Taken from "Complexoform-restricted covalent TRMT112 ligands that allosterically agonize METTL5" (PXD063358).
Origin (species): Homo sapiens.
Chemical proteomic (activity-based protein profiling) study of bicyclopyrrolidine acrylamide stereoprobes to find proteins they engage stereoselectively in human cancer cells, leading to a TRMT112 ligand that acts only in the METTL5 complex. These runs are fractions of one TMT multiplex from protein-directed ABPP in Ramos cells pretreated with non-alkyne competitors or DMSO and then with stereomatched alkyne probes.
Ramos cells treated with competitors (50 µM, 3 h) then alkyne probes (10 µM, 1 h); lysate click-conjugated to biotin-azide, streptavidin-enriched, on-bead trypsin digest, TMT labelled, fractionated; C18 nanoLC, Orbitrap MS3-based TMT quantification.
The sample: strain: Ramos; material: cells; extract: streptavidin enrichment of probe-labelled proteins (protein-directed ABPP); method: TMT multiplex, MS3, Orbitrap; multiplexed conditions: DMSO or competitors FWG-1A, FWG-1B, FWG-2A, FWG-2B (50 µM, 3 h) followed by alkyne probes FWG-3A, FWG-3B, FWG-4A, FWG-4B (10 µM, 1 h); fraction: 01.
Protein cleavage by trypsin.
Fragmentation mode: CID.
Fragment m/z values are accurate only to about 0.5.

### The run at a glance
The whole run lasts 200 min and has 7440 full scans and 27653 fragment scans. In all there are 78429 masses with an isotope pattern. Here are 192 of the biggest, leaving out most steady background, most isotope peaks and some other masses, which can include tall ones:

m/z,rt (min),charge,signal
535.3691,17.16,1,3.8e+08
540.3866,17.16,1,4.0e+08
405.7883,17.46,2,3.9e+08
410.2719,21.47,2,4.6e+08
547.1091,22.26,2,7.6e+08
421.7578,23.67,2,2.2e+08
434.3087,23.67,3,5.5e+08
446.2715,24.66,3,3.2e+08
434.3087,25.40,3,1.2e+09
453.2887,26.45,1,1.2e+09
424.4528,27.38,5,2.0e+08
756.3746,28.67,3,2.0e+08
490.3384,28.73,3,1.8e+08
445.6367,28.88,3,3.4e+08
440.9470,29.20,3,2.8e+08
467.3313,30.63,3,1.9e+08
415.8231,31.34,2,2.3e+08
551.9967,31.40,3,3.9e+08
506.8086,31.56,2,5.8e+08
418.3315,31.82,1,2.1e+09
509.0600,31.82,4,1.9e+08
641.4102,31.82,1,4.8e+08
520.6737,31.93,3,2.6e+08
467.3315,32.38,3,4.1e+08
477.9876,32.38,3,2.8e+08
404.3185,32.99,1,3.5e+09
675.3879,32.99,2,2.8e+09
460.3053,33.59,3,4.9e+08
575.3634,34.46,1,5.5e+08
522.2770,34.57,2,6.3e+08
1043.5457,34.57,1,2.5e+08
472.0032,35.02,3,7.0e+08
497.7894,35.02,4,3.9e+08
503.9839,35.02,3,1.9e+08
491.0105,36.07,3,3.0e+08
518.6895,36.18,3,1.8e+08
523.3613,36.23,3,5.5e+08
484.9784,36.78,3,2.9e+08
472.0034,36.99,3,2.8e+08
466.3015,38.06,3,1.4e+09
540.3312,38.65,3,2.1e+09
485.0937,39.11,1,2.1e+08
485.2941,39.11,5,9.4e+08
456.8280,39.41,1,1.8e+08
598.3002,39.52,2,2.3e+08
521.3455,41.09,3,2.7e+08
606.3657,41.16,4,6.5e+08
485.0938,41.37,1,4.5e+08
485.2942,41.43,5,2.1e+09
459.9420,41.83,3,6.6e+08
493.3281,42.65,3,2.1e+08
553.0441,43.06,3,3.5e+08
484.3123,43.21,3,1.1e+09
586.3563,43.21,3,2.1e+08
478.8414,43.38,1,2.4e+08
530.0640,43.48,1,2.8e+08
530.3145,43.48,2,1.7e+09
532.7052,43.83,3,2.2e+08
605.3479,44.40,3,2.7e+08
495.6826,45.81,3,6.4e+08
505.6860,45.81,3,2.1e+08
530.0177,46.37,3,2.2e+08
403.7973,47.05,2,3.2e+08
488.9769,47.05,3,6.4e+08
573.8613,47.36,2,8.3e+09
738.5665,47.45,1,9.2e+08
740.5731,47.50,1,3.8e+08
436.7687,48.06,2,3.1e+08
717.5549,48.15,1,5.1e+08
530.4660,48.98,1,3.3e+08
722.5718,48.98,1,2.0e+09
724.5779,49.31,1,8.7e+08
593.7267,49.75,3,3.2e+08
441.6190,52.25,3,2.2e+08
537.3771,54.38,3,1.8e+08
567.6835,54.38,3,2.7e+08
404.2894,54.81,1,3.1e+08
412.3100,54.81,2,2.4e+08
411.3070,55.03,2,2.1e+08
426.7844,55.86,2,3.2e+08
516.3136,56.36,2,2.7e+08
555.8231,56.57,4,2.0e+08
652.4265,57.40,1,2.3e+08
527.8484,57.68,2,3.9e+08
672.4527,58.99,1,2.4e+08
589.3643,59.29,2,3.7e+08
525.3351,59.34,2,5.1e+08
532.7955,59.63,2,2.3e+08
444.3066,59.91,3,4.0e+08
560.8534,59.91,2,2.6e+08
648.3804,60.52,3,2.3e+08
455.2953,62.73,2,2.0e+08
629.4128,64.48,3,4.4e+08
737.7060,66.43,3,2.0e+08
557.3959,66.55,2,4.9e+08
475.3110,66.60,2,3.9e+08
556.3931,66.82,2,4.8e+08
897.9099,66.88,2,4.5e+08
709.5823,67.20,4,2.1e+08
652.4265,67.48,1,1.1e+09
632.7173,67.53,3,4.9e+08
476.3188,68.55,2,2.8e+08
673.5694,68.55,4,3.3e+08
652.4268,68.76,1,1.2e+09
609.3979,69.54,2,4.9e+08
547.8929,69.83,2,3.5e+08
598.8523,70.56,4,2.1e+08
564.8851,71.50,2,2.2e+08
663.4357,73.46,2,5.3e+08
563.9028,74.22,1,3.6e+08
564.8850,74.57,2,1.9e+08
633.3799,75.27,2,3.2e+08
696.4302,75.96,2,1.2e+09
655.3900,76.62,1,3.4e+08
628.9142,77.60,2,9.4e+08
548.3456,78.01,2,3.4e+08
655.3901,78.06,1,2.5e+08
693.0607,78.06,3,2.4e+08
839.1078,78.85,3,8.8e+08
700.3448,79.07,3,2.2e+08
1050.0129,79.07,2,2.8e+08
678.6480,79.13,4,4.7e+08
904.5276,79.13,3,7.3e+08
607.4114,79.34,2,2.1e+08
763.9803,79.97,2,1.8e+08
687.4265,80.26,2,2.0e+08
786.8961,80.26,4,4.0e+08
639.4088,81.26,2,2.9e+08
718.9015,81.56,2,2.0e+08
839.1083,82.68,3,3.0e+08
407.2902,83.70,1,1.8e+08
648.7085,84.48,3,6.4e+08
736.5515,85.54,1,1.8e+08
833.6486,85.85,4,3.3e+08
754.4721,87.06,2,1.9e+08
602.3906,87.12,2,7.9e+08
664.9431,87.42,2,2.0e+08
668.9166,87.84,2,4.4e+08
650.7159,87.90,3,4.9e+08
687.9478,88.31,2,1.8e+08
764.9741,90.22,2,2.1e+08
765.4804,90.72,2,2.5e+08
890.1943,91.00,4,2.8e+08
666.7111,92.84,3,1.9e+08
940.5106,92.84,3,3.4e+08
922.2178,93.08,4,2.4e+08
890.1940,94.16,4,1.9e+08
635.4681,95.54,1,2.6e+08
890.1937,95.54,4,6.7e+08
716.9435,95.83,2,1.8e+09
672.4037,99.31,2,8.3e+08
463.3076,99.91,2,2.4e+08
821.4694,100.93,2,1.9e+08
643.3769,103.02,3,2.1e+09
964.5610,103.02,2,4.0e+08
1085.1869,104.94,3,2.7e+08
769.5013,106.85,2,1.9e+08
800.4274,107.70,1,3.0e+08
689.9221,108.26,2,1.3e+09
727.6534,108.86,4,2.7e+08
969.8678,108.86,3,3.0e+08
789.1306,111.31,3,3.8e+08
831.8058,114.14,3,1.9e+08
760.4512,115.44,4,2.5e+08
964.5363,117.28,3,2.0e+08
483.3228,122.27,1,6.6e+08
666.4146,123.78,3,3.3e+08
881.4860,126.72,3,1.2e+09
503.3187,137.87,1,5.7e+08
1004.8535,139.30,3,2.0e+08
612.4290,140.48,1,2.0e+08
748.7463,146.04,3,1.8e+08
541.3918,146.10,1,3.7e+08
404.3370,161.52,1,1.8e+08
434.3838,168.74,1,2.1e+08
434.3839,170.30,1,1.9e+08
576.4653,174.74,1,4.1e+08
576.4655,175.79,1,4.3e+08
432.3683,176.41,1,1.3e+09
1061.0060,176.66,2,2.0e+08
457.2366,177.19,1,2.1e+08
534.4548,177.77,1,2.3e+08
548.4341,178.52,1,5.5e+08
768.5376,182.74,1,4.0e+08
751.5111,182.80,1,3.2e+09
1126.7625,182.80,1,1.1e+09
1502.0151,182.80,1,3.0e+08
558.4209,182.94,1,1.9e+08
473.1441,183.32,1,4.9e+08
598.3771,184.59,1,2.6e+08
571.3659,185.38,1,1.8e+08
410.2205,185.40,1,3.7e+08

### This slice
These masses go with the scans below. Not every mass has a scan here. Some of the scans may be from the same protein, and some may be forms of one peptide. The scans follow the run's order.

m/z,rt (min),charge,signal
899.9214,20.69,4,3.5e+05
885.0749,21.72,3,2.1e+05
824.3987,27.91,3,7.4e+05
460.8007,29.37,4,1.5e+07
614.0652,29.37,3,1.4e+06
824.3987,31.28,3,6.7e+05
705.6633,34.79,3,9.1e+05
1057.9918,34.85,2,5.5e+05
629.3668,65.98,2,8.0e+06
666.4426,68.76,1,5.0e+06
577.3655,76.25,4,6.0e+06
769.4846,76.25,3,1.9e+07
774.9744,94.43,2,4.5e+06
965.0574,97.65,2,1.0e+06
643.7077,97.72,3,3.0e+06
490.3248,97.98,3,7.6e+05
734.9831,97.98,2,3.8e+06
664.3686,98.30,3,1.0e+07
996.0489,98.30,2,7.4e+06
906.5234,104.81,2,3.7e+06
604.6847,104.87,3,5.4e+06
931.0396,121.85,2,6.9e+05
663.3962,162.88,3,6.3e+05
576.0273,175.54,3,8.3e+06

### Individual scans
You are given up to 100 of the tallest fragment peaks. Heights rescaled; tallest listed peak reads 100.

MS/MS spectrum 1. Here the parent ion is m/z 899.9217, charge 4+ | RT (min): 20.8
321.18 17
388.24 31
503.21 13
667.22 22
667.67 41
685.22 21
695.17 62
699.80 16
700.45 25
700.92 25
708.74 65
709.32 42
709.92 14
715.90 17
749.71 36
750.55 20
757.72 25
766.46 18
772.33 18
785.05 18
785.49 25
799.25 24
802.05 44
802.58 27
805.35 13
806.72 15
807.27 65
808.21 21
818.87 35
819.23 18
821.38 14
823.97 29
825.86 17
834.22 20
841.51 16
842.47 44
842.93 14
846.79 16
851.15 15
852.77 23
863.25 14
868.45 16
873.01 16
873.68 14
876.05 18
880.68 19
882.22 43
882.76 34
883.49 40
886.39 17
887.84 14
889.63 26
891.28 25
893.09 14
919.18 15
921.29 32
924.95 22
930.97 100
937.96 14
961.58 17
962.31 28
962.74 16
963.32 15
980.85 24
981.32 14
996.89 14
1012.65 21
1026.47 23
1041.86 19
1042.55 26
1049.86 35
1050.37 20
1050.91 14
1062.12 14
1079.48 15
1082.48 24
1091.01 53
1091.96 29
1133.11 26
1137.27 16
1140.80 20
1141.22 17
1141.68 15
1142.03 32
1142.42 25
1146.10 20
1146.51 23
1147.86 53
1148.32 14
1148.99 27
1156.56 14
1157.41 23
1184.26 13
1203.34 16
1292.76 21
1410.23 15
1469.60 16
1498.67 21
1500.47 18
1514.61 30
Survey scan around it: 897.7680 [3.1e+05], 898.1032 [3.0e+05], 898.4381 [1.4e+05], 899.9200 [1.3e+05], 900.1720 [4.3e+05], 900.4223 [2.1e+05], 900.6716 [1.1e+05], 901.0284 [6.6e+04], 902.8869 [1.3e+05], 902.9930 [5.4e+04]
Potential peptides:
  (+304.21)-EEEDNPK(+304.21)GEGTEQEPSTTPEADDDGRR, 90%
Protein: Cleavage and polyadenylation specificity factor subunit 1 (CPSF1, Q10570)
Labelled peaks:
388.24,y3+
503.21,y4+
708.74,y13++
980.85,y18++
930.97,y23+++
807.27,b4+
921.29,b5+
818.87,b9++
1026.47,b13++
1091.01,b14++
808.21,b4+ M+1

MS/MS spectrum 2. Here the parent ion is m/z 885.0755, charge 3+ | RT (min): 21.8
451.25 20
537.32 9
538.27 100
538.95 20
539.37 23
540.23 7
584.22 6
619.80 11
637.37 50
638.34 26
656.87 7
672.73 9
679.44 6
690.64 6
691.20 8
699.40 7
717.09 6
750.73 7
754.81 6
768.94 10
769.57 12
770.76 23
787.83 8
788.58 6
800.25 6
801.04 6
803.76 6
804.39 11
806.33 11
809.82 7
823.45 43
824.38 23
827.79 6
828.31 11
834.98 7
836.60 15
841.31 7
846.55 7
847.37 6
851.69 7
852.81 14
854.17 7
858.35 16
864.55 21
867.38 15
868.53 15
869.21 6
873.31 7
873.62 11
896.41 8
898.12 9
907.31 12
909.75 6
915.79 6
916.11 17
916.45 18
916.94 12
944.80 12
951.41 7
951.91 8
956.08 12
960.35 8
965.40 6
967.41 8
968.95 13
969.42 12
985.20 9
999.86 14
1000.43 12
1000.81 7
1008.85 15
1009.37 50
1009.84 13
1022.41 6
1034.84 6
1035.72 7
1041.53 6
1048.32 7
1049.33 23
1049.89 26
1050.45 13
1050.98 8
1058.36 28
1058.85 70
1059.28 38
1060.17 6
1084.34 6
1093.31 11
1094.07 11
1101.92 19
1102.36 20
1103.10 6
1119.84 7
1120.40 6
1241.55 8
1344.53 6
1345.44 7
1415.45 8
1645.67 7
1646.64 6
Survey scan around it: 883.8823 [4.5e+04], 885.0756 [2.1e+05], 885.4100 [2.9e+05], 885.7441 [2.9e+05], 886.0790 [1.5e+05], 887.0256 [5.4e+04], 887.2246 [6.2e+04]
Potential peptides:
  DQGDGEDSRSPEAATEGGAGEVSK(+304.21), 99%
Protein: Rho GTPase-activating protein 30 (ARHGAP30, Q7Z6I6)
Labelled peaks:
451.25,y1+
538.27,y2+
637.37,y3+
823.45,y5+
951.41,y7+
619.80,y10++
968.95,y17++
717.09,b7+
960.35,b9+
1344.53,b13+
672.73,b13++
1415.45,b14+
1645.67,b16+
916.11,b19++
944.80,b20++
1009.37,b21++
1058.85,b22++
1102.36,b23++
584.22,b6-H2O+
999.86,b21-H2O++
907.31,b19-NH3++ or b19-H2O++
1049.89,b22-NH3++ or b22-H2O++
638.34,y3+ M+1
824.38,y5+ M+1
1646.64,b16+ M+1

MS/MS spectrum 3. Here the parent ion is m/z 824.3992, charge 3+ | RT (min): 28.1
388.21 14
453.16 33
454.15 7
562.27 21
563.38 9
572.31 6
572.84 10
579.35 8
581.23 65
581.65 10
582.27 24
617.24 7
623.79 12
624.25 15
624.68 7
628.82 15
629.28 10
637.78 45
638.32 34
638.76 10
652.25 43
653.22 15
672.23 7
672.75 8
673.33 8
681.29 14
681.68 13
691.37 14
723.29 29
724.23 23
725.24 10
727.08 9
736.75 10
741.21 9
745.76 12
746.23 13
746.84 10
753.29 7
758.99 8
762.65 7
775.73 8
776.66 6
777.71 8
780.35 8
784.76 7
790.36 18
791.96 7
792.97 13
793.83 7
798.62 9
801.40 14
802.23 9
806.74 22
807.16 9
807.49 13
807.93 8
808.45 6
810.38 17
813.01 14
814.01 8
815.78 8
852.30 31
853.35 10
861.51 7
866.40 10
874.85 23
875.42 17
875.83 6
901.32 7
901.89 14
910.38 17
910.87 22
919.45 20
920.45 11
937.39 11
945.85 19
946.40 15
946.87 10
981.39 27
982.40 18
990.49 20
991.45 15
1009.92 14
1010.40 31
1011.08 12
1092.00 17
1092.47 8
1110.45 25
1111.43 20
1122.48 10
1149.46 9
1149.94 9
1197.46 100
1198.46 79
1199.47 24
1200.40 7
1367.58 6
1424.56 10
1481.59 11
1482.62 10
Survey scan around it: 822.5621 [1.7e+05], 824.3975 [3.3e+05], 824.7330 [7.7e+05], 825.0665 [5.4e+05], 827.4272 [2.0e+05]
Potential peptides:
  VEK(+304.21)EEAGGGISEEEAAQYDR, 99%
Protein: SUMO-activating enzyme subunit 1 (SAE1, Q9UBE0)
Labelled peaks:
453.16,y3+
581.23,y4+
652.25,y5+
723.29,y6+
852.30,y7+
981.39,y8+
1110.45,y9+
1197.46,y10+
1367.58,y12+
1424.56,y13+
1481.59,y14+
741.21,y14++
1122.48,y18++
790.36,b4+
919.45,b5+
990.49,b6+
637.78,b10++
681.29,b11++
745.76,b12++
810.38,b13++
874.85,b14++
910.87,b15++
945.85,b16++
1010.40,b17++
1092.00,b18++
1149.46,b19++
1092.47,y9-H2O+
628.82,b10-H2O++
672.23,b11-H2O++
801.40,b13-H2O++
454.15,y3+ M+1
653.22,y5+ M+1
853.35,y7+ M+1
920.45,b5+ M+1
982.40,y8+ M+1
991.45,b6+ M+1
1111.43,y9+ M+1
1198.46,y10+ M+1
1482.62,y14+ M+1

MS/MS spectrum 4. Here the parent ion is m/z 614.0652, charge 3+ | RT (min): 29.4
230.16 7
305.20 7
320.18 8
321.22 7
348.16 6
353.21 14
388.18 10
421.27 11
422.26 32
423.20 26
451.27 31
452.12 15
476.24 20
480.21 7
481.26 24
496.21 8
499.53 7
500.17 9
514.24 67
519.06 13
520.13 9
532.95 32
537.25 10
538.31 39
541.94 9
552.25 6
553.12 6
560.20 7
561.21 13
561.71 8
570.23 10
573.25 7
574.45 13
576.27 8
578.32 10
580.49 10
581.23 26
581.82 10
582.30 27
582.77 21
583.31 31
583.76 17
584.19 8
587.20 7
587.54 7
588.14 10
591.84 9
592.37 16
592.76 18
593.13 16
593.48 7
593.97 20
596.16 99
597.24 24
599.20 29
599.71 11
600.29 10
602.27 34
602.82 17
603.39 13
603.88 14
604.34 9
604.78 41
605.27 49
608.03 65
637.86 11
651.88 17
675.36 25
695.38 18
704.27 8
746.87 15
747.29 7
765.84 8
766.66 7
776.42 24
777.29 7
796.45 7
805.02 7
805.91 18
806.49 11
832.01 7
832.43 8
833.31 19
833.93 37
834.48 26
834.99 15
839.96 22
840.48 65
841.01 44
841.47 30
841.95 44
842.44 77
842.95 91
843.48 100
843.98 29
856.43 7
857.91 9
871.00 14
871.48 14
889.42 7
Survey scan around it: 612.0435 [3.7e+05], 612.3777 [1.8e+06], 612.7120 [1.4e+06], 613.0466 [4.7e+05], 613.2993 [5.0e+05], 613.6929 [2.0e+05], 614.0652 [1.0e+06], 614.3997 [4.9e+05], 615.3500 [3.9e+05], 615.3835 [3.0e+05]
Potential peptides:
  (+304.21)-K(+304.21)LTLTHSK(+304.21), 90%
Protein: Dedicator of cytokinesis protein 8 (DOCK8, Q8NF50)
Labelled peaks:
451.27,y1+
538.31,y2+
675.36,y3+
776.42,y4+
889.42,y5+
552.25,y7++
532.95,b4++
583.31,b5++
651.88,b6++
695.38,b7++
608.03,parent-H2O+++
777.29,y4+ M+1

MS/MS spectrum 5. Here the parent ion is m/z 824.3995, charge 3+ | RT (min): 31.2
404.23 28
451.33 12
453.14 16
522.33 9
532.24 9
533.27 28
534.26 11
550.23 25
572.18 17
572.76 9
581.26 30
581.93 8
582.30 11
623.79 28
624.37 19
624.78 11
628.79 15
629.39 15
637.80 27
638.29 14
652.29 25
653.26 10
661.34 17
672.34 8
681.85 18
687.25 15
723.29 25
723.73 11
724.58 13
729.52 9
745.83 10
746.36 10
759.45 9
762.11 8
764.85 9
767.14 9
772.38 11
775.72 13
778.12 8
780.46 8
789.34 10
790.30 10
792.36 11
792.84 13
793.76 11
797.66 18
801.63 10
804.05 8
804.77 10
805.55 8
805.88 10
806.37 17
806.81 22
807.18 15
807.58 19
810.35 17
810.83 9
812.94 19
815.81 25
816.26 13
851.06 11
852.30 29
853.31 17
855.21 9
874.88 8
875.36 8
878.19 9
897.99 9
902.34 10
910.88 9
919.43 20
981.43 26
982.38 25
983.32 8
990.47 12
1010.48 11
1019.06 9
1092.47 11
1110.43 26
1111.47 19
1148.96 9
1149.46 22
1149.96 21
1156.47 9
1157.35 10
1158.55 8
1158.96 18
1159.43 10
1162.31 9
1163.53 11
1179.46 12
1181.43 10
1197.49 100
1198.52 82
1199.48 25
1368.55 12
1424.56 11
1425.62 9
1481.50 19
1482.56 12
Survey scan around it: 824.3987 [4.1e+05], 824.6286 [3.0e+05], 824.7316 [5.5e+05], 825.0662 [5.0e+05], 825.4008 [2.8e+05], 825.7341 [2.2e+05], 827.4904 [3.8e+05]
The same precursor as scan 3, but 3 min later. Shared peaks include scan 3's y4+, y5+, y6+, y7+, y8+, y9+, y10+ and y13+.
Potential peptides:
  VEK(+304.21)EEAGGGISEEEAAQYDR, 99%
Protein: SUMO-activating enzyme subunit 1 (SAE1, Q9UBE0)
Labelled peaks:
453.14,y3+
581.26,y4+
652.29,y5+
723.29,y6+
852.30,y7+
981.43,y8+
1110.43,y9+
1197.49,y10+
1424.56,y13+
661.34,b3+
919.43,b5+
990.47,b6+
637.80,b10++
745.83,b12++
810.35,b13++
874.88,b14++
1148.96,b19++
1092.47,y9-H2O+
772.38,b4-H2O+
653.26,y5+ M+1
853.31,y7+ M+1
1111.47,y9+ M+1
1198.52,y10+ M+1
1425.62,y13+ M+1

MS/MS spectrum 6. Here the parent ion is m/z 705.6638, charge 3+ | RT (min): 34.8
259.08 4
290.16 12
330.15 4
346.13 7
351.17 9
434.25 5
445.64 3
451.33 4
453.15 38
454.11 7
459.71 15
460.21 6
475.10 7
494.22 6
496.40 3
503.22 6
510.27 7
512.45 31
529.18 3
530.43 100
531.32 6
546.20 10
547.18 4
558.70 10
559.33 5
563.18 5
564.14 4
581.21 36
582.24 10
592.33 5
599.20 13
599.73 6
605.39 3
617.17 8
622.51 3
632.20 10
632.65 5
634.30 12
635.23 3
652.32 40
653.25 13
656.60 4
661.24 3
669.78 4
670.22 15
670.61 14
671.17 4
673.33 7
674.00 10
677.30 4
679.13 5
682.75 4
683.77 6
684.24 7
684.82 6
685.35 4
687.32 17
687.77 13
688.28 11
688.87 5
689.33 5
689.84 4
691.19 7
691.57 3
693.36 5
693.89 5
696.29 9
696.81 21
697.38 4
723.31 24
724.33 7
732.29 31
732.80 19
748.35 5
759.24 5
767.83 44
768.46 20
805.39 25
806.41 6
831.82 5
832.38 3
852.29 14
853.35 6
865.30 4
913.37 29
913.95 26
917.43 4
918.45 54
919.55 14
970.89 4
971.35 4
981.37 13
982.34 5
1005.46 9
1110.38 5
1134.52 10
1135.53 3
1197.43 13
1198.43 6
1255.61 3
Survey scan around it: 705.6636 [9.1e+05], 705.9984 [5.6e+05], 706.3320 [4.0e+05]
Relative to scan 3, this peptide measures about 356.21 Da lighter. Shared peaks include scan 3's y3+, y4+, y5+, y6+, y7+, y8+, y9+ and y10+. Shifted by that mass, divided by the ion's charge: scan 3's b4+ to 434.25 (b1+ here), b6+ to 634.30 (b3+ here), b10++ to 459.71 (b7++ here), b11++ to 503.22 (b8++ here), b13++ to 632.20 (b10++ here).
Potential peptides:
  (+304.21)-EEAGGGISEEEAAQYDR, 99%
Protein: SUMO-activating enzyme subunit 1 (SAE1, Q9UBE0)
Labelled peaks:
290.16,y2+
453.15,y3+
581.21,y4+
652.32,y5+
723.31,y6+
852.29,y7+
981.37,y8+
1110.38,y9+
1197.43,y10+
599.20,y10++
684.24,y12++
434.25,b1+
634.30,b3+
748.35,b5+
805.39,b6+
918.45,b7+
459.71,b7++
1005.46,b8+
503.22,b8++
1134.52,b9+
632.20,b10++
696.81,b11++
732.29,b12++
767.83,b13++
913.37,b15++
970.89,b16++
673.33,b4-H2O+
558.70,b9-H2O++
687.77,b11-H2O++
454.11,y3+ M+1
582.24,y4+ M+1
653.25,y5+ M+1
724.33,y6+ M+1
806.41,b6+ M+1
853.35,y7+ M+1
919.55,b7+ M+1
982.34,y8+ M+1
1135.53,b9+ M+1
1198.43,y10+ M+1

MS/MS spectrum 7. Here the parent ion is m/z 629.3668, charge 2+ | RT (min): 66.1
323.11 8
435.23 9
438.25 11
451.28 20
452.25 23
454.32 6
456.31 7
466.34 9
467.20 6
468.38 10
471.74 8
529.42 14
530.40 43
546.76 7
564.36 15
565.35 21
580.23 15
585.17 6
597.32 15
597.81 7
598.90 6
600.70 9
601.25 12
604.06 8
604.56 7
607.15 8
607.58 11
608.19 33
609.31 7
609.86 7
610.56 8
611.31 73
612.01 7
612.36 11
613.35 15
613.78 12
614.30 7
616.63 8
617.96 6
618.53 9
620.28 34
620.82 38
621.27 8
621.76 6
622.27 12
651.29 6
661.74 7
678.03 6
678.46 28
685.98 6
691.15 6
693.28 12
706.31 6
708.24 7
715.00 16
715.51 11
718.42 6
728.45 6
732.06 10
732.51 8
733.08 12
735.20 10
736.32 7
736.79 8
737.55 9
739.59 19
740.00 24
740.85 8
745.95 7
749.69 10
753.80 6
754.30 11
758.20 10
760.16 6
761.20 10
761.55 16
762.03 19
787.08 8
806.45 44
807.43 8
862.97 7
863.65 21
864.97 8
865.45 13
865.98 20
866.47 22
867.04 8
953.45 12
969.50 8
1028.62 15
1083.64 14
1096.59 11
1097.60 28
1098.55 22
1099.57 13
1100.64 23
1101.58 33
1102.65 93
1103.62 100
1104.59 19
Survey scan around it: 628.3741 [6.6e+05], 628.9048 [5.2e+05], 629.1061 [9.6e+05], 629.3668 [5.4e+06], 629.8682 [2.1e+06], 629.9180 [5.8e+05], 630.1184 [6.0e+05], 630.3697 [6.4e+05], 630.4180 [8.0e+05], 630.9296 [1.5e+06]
Potential peptides:
  (+304.21)-FLIQYNR, 90%
Protein: Ribonuclease P/MRP protein subunit POP5 (POP5, Q969H6)
Labelled peaks:
580.23,y4+
693.28,y5+
806.45,y6+
565.35,b2+
678.46,b3+
969.50,b5+
1083.64,b6+
435.23,y3-NH3+
452.25,y3+ or b1+
620.82,parent-H2O++
807.43,y6+ M+1

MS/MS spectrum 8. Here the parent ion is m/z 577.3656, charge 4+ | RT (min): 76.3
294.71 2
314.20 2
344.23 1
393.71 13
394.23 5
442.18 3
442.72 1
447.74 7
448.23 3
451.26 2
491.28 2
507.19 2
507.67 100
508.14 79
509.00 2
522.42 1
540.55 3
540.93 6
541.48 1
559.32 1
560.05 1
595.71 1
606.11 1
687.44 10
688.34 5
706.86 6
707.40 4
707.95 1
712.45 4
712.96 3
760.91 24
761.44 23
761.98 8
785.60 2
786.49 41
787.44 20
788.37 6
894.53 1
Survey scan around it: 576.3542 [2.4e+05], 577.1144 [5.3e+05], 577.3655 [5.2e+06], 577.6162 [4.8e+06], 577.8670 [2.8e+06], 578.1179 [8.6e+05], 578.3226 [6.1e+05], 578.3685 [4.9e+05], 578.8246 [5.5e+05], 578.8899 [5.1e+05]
Potential peptides:
  (+304.21)-SVPVVPPK(+304.21)PQFAK(+304.21), 99%
Protein: Rho GTPase-activating protein 30 (ARHGAP30, Q7Z6I6)
Labelled peaks:
451.26,y1+
447.74,y5++
712.45,y7++
760.91,y8++
507.67,y8+++
491.28,b2+
687.44,b4+
786.49,b5+
393.71,b5++
442.18,b6++
706.86,b8++
688.34,b4+ M+1
787.44,b5+ M+1

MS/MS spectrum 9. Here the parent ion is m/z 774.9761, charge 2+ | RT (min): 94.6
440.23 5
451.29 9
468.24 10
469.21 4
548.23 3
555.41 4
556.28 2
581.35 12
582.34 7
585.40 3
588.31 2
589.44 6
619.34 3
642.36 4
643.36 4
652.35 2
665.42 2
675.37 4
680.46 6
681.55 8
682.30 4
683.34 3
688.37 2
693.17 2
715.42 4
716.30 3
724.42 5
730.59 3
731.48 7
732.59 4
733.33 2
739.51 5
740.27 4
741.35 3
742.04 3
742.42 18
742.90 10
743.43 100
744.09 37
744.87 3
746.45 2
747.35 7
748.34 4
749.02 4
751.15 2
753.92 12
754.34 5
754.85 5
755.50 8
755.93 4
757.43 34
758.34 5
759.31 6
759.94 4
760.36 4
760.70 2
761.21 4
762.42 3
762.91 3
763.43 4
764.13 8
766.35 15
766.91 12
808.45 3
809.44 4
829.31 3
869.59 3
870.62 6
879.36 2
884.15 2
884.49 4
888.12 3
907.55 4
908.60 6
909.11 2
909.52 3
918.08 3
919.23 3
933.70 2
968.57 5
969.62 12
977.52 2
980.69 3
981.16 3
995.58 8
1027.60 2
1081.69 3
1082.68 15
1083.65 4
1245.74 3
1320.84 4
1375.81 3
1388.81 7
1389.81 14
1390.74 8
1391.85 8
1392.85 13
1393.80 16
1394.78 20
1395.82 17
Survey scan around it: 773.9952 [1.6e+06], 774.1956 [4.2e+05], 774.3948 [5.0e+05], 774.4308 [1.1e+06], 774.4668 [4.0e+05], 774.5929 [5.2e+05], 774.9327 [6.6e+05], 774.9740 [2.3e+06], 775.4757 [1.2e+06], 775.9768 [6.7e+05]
Potential peptides:
  (+304.21)-YIVQVSPLGIR, 60%
Protein: Cleavage and polyadenylation specificity factor subunit 1 (CPSF1, Q10570), if the peptide is right
Labelled peaks:
555.41,y5+
642.36,y6+
869.59,y8+
968.57,y9+
1081.69,y10+
468.24,b1+
581.35,b2+
680.46,b3+
808.45,b4+
907.55,b5+
977.52,b6-NH3+
652.35,a3+
766.91,parent-NH3++
469.21,b1+ M+1

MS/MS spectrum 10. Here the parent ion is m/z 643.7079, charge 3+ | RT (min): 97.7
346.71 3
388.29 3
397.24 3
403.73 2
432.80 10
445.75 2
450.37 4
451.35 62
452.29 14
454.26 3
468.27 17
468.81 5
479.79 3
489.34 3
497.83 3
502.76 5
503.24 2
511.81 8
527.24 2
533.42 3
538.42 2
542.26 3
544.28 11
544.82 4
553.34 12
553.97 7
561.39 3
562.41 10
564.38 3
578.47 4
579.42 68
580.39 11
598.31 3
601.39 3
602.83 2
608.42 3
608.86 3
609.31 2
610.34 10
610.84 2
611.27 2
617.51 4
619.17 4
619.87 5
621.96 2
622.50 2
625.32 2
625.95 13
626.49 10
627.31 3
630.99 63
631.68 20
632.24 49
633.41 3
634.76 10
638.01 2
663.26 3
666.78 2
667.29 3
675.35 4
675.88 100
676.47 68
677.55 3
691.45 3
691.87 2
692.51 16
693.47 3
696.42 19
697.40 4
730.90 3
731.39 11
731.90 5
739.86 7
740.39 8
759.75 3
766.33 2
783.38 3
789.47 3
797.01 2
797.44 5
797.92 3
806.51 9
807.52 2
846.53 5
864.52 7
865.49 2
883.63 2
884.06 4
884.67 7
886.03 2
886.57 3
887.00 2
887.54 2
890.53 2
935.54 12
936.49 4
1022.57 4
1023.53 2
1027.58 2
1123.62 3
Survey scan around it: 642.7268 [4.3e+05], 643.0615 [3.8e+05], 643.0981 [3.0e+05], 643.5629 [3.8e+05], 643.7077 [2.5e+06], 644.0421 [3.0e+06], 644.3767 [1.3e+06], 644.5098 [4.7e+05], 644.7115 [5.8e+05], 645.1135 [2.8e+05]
Potential peptides:
  (+304.21)-FPFPAASTNLQK(+304.21), 99%
Protein: Nonsense-mediated mRNA decay factor SMG7 (SMG7, Q92540)
Labelled peaks:
451.35,y1+
579.42,y2+
692.51,y3+
806.51,y4+
497.83,y6++
696.42,b3+
864.52,b5+
432.80,b5++
935.54,b6+
468.27,b6++
1022.57,b7+
1123.62,b8+
675.88,b10++
561.39,y2-H2O+
846.53,b5-H2O+
553.34,b8-H2O++
610.34,b9-H2O++
562.41,b8++ or y2-NH3+
580.39,y2+ M+1
693.47,y3+ M+1
697.40,b3+ M+1
807.52,y4+ M+1
865.49,b5+ M+1
936.49,b6+ M+1
1023.53,b7+ M+1

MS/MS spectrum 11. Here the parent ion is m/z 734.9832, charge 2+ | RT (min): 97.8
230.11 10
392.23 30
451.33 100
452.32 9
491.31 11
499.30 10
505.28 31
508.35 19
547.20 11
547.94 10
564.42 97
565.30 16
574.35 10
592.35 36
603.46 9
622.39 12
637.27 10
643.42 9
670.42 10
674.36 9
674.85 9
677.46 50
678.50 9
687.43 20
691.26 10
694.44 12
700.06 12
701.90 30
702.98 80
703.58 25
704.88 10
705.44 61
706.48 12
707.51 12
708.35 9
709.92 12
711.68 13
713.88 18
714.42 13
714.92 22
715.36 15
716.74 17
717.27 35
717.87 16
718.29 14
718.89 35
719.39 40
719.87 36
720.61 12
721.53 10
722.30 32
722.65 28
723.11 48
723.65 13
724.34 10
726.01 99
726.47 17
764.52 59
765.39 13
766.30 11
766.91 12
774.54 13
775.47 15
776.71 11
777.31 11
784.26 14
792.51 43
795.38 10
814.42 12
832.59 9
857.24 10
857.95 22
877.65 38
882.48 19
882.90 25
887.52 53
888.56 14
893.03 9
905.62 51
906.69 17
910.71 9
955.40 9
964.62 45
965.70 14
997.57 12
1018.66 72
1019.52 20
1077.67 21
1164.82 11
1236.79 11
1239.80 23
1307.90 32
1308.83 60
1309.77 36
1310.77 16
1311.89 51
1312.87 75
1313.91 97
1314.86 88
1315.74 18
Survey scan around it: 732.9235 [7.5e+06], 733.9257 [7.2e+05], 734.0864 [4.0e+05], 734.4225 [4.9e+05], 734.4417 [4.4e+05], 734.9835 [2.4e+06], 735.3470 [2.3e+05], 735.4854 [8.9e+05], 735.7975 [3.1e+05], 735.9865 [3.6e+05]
Potential peptides:
  (+304.21)-SLSLSILK(+304.21), 98%
Protein: Nucleolar MIF4G domain-containing protein 1 (NOM1, Q5C9Z4)
Labelled peaks:
451.33,y1+
677.46,y3+
764.52,y4+
877.65,y5+
964.62,y6+
1077.67,y7+
392.23,b1+
505.28,b2+
592.35,b3+
705.44,b4+
792.51,b5+
905.62,b6+
1018.66,b7+
574.35,b3-H2O+
687.43,b4-H2O+
774.54,b5-H2O+
887.52,b6-H2O+
564.42,y2+ or a3+
726.01,parent-H2O++
452.32,y1+ M+1
678.50,y3+ M+1
706.48,b4+ M+1
765.39,y4+ M+1
888.56,b6-H2O+ M+1
906.69,b6+ M+1
965.70,y6+ M+1
1019.52,b7+ M+1

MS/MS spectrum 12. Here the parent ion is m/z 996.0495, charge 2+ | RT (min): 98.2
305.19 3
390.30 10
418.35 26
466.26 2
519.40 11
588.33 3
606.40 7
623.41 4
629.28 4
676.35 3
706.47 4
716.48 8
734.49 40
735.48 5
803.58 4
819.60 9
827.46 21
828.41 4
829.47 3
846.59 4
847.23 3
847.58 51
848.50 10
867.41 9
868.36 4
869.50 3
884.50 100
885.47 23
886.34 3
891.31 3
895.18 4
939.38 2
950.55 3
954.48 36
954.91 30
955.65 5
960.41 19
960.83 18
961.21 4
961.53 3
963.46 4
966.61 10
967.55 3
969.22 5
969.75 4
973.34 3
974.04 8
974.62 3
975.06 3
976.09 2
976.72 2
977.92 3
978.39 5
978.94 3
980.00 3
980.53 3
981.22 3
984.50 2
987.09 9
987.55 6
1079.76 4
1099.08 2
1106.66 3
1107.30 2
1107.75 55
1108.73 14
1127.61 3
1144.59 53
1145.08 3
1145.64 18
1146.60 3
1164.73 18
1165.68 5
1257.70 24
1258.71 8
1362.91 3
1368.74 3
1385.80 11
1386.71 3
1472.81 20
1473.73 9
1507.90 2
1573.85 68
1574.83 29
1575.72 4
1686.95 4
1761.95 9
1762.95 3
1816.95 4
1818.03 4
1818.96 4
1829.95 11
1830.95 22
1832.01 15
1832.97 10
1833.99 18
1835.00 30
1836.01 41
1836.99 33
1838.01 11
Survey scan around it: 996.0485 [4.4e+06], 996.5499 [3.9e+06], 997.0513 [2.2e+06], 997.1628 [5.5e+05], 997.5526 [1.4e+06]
Potential peptides:
  (+304.21)-ITSQIFIGPTYYQR, 99%
Protein: DNA-directed RNA polymerase II subunit RPB2 (POLR2B, P30876)
Labelled peaks:
466.26,y3+
629.28,y4+
827.46,y6+
884.50,y7+
1144.59,y9+
1257.70,y10+
1385.80,y11+
1472.81,y12+
1573.85,y13+
418.35,b1+
519.40,b2+
606.40,b3+
734.49,b4+
847.58,b5+
1107.75,b7+
1164.73,b8+
1362.91,b10+
1816.95,b13+
867.41,y7-NH3+
980.53,y8-NH3+
1127.61,y9-NH3+
1368.74,y11-NH3+
588.33,b3-H2O+
716.48,b4-H2O+
976.72,b6-H2O+
1507.90,b11-H2O+
390.30,a1+
706.47,a4+
819.60,a5+
966.61,a6+
1079.76,a7+
987.09,parent-H2O++
735.48,b4+ M+1
828.41,y6+ M+1
848.50,b5+ M+1
868.36,y7-NH3+ M+1
885.47,y7+ M+1
1108.73,b7+ M+1
1165.68,b8+ M+1
1258.71,y10+ M+1
1386.71,y11+ M+1
1473.73,y12+ M+1
1574.83,y13+ M+1
1818.03,b13+ M+1

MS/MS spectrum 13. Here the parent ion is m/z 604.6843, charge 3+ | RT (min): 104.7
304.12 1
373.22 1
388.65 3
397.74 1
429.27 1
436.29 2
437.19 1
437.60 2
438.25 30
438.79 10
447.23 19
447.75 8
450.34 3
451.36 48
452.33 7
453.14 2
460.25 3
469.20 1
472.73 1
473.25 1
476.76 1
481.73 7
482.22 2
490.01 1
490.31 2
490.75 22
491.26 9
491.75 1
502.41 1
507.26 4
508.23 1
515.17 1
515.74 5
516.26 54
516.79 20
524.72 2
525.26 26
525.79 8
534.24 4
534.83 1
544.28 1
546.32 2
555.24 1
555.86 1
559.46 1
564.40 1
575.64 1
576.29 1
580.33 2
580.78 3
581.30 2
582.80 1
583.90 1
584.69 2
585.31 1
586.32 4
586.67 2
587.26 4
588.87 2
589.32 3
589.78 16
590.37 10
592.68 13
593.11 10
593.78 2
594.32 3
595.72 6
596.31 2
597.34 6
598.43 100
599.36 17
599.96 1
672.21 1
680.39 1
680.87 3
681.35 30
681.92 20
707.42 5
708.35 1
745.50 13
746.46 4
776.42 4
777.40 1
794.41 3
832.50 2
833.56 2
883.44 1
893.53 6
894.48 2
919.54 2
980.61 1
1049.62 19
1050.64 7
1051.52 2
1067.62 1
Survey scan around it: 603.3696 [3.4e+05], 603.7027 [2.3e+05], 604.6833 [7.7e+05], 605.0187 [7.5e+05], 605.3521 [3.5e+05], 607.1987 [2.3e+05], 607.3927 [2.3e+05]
Potential peptides:
  (+304.21)-TSTLSVSSFFK(+304.21), 99%
Protein: Dedicator of cytokinesis protein 8 (DOCK8, Q8NF50)
Labelled peaks:
451.36,y1+
598.43,y2+
745.50,y3+
832.50,y4+
919.54,y5+
460.25,y5++
707.42,b4+
794.41,b5+
893.53,b6+
447.23,b6++
490.75,b7++
681.35,b10++
580.33,y2-H2O+
438.25,b6-H2O++
1049.62,b8-H2O+
525.26,b8-H2O++
452.33,y1+ M+1
599.36,y2+ M+1
708.35,b4+ M+1
746.46,y3+ M+1
894.48,b6+ M+1
1050.64,b8-H2O+ M+1

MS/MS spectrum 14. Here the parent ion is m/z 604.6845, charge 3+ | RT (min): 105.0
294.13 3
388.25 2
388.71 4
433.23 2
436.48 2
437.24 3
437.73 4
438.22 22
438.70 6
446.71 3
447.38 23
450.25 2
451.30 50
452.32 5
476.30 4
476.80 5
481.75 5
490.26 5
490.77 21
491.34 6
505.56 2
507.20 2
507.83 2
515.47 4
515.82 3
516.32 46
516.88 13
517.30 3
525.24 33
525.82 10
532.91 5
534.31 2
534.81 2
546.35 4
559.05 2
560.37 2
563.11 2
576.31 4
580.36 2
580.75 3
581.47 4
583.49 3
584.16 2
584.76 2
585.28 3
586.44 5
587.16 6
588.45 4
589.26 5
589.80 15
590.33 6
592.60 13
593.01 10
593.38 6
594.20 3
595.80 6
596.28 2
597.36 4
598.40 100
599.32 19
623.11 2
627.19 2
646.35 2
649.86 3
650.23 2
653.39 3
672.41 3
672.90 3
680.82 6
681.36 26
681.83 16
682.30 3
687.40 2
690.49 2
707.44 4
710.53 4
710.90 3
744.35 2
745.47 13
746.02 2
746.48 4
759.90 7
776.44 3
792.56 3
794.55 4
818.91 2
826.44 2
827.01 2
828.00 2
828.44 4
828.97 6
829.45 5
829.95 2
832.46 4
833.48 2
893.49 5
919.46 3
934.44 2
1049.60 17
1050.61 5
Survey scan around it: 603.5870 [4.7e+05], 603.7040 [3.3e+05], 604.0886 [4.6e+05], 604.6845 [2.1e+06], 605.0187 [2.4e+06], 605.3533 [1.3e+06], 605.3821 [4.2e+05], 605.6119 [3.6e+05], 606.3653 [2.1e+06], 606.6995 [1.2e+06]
Same precursor as scan 13 and at about the same time. The peaks in common include scan 13's b6++, b7++, b10++, y1+, y2+, y3+, y4+ and y5+.
Potential peptides:
  (+304.21)-TSTLSVSSFFK(+304.21), 99%
Protein: Dedicator of cytokinesis protein 8 (DOCK8, Q8NF50)
Labelled peaks:
451.30,y1+
598.40,y2+
745.47,y3+
832.46,y4+
919.46,y5+
707.44,b4+
794.55,b5+
893.49,b6+
447.38,b6++
490.77,b7++
681.36,b10++
438.22,b6-H2O++
1049.60,b8-H2O+
525.24,b8-H2O++
452.32,y1+ M+1
599.32,y2+ M+1
833.48,y4+ M+1
1050.61,b8-H2O+ M+1

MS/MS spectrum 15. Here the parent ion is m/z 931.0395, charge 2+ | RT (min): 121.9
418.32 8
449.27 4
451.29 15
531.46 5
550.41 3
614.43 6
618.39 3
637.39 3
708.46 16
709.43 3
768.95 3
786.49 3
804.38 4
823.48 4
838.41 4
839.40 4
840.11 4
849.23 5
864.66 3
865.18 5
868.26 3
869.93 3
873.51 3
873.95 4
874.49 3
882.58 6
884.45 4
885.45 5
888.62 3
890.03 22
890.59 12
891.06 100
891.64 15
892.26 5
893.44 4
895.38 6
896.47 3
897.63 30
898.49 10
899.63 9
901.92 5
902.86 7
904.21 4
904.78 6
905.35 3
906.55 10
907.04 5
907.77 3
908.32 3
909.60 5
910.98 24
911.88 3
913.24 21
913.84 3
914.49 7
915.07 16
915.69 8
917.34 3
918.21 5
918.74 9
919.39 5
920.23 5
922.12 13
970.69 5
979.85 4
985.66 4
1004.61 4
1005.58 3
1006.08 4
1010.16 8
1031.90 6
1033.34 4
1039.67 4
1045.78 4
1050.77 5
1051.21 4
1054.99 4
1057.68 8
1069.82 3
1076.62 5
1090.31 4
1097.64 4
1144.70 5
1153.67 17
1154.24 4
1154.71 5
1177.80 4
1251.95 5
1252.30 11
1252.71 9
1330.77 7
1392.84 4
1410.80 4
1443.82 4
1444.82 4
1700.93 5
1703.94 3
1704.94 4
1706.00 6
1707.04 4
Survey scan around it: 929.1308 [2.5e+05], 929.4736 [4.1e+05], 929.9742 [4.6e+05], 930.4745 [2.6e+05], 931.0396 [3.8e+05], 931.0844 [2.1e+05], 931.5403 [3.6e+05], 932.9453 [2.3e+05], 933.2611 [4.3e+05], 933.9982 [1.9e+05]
Potential peptides:
  (+304.21)-LLSWSFDGTVK(+304.21), 99%
Protein: Apoptotic protease-activating factor 1 (APAF1, O14727)
Labelled peaks:
451.29,y1+
550.41,y2+
708.46,y4+
823.48,y5+
970.69,y6+
1057.68,y7+
1330.77,y9+
1443.82,y10+
418.32,b1+
531.46,b2+
618.39,b3+
804.38,b4+
891.64,b5+
1153.67,b7+
1410.80,b10+
1039.67,y7-H2O+
786.49,b4-H2O+
873.51,b5-H2O+
1392.84,b10-H2O+
922.12,parent-H2O++
709.43,y4+ M+1
1444.82,y10+ M+1

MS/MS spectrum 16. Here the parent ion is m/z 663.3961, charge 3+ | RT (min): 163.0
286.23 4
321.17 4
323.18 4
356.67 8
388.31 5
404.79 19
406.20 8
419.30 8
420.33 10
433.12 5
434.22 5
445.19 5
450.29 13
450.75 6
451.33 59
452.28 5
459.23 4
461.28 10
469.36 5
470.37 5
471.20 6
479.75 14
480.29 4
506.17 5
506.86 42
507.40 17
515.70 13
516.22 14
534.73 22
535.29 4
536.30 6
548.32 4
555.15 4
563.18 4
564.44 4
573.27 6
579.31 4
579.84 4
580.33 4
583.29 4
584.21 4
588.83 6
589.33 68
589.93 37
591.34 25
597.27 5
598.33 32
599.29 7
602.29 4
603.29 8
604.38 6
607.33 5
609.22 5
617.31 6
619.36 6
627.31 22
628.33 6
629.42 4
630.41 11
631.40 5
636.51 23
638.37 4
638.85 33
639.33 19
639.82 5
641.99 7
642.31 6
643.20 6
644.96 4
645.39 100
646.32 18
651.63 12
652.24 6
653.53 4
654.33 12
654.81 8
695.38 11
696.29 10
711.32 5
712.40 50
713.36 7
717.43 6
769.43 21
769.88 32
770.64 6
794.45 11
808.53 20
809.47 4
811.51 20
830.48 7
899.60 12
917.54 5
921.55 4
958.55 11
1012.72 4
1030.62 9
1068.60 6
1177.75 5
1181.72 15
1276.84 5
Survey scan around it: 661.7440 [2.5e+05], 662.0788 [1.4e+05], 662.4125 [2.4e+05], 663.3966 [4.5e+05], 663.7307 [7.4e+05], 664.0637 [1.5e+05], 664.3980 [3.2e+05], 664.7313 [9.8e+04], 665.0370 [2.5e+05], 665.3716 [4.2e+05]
Potential peptides:
  (+304.21)-GLEILSLFVNM(+15.99)K(+304.21), 99%
Protein: Apoptotic protease-activating factor 1 (APAF1, O14727)
Labelled peaks:
451.33,y1+
598.33,y2+
712.40,y3+
356.67,y3++
811.51,y4+
406.20,y4++
958.55,y5+
479.75,y5++
536.30,y6++
579.84,y7++
636.51,y8++
717.43,b4+
830.48,b5+
917.54,b6+
1030.62,b7+
516.22,b7++
1177.75,b8+
589.33,b8++
1276.84,b9+
638.85,b9++
769.88,b11++
695.38,y3-NH3+
794.45,y4-NH3+
899.60,b6-H2O+
450.29,b6-H2O++
506.86,b7-H2O++
452.28,y1+ M+1
599.29,y2+ M+1
713.36,y3+ M+1

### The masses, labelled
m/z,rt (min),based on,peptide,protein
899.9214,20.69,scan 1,(+304.21)-EEEDNPK(+304.21)GEGTEQEPSTTPEADDDGRR,CPSF1
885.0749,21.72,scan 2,DQGDGEDSRSPEAATEGGAGEVSK(+304.21),ARHGAP30
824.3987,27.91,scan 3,VEK(+304.21)EEAGGGISEEEAAQYDR,SAE1
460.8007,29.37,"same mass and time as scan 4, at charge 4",(+304.21)-K(+304.21)LTLTHSK(+304.21),DOCK8
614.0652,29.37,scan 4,(+304.21)-K(+304.21)LTLTHSK(+304.21),DOCK8
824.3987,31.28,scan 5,VEK(+304.21)EEAGGGISEEEAAQYDR,SAE1
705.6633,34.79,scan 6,(+304.21)-EEAGGGISEEEAAQYDR,SAE1
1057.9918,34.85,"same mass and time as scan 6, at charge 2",(+304.21)-EEAGGGISEEEAAQYDR,SAE1
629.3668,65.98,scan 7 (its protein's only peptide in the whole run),(+304.21)-FLIQYNR,POP5 (rests on one peptide)
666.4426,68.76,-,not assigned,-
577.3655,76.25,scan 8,(+304.21)-SVPVVPPK(+304.21)PQFAK(+304.21),ARHGAP30
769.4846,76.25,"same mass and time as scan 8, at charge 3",(+304.21)-SVPVVPPK(+304.21)PQFAK(+304.21),ARHGAP30
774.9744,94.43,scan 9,(+304.21)-YIVQVSPLGIR (uncertain),"CPSF1, if the peptide is right"
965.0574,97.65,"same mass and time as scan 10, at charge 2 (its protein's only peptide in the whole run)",(+304.21)-FPFPAASTNLQK(+304.21),SMG7 (rests on one peptide)
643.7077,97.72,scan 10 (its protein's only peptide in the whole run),(+304.21)-FPFPAASTNLQK(+304.21),SMG7 (rests on one peptide)
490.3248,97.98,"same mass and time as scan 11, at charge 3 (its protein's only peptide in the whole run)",(+304.21)-SLSLSILK(+304.21),NOM1 (rests on one peptide)
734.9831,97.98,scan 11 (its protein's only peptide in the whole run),(+304.21)-SLSLSILK(+304.21),NOM1 (rests on one peptide)
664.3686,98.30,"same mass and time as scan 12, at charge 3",(+304.21)-ITSQIFIGPTYYQR,POLR2B
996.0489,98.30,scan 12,(+304.21)-ITSQIFIGPTYYQR,POLR2B
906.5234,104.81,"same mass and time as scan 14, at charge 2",(+304.21)-TSTLSVSSFFK(+304.21),DOCK8
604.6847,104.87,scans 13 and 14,(+304.21)-TSTLSVSSFFK(+304.21),DOCK8
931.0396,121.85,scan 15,(+304.21)-LLSWSFDGTVK(+304.21),APAF1
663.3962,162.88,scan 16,(+304.21)-GLEILSLFVNM(+15.99)K(+304.21),APAF1
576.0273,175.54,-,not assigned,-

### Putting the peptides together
- Scans 2 and 8: 2 peptides of Rho GTPase-activating protein 30 (ARHGAP30, Q7Z6I6). These scans cover residues 813-836 and 936-948 of its 1101 residues.
- Scans 3, 5 and 6: 2 peptides of SUMO-activating enzyme subunit 1 (SAE1, Q9UBE0). These scans cover residues 2-21 of its 346 residues.
- Scans 4, 13 and 14: 2 peptides of Dedicator of cytokinesis protein 8 (DOCK8, Q8NF50). These scans cover residues 463-473 and 1767-1774 of its 2099 residues.
- Scans 15 and 16: 2 peptides of Apoptotic protease-activating factor 1 (APAF1, O14727). These scans cover residues 291-302 and 1058-1068 of its 1248 residues.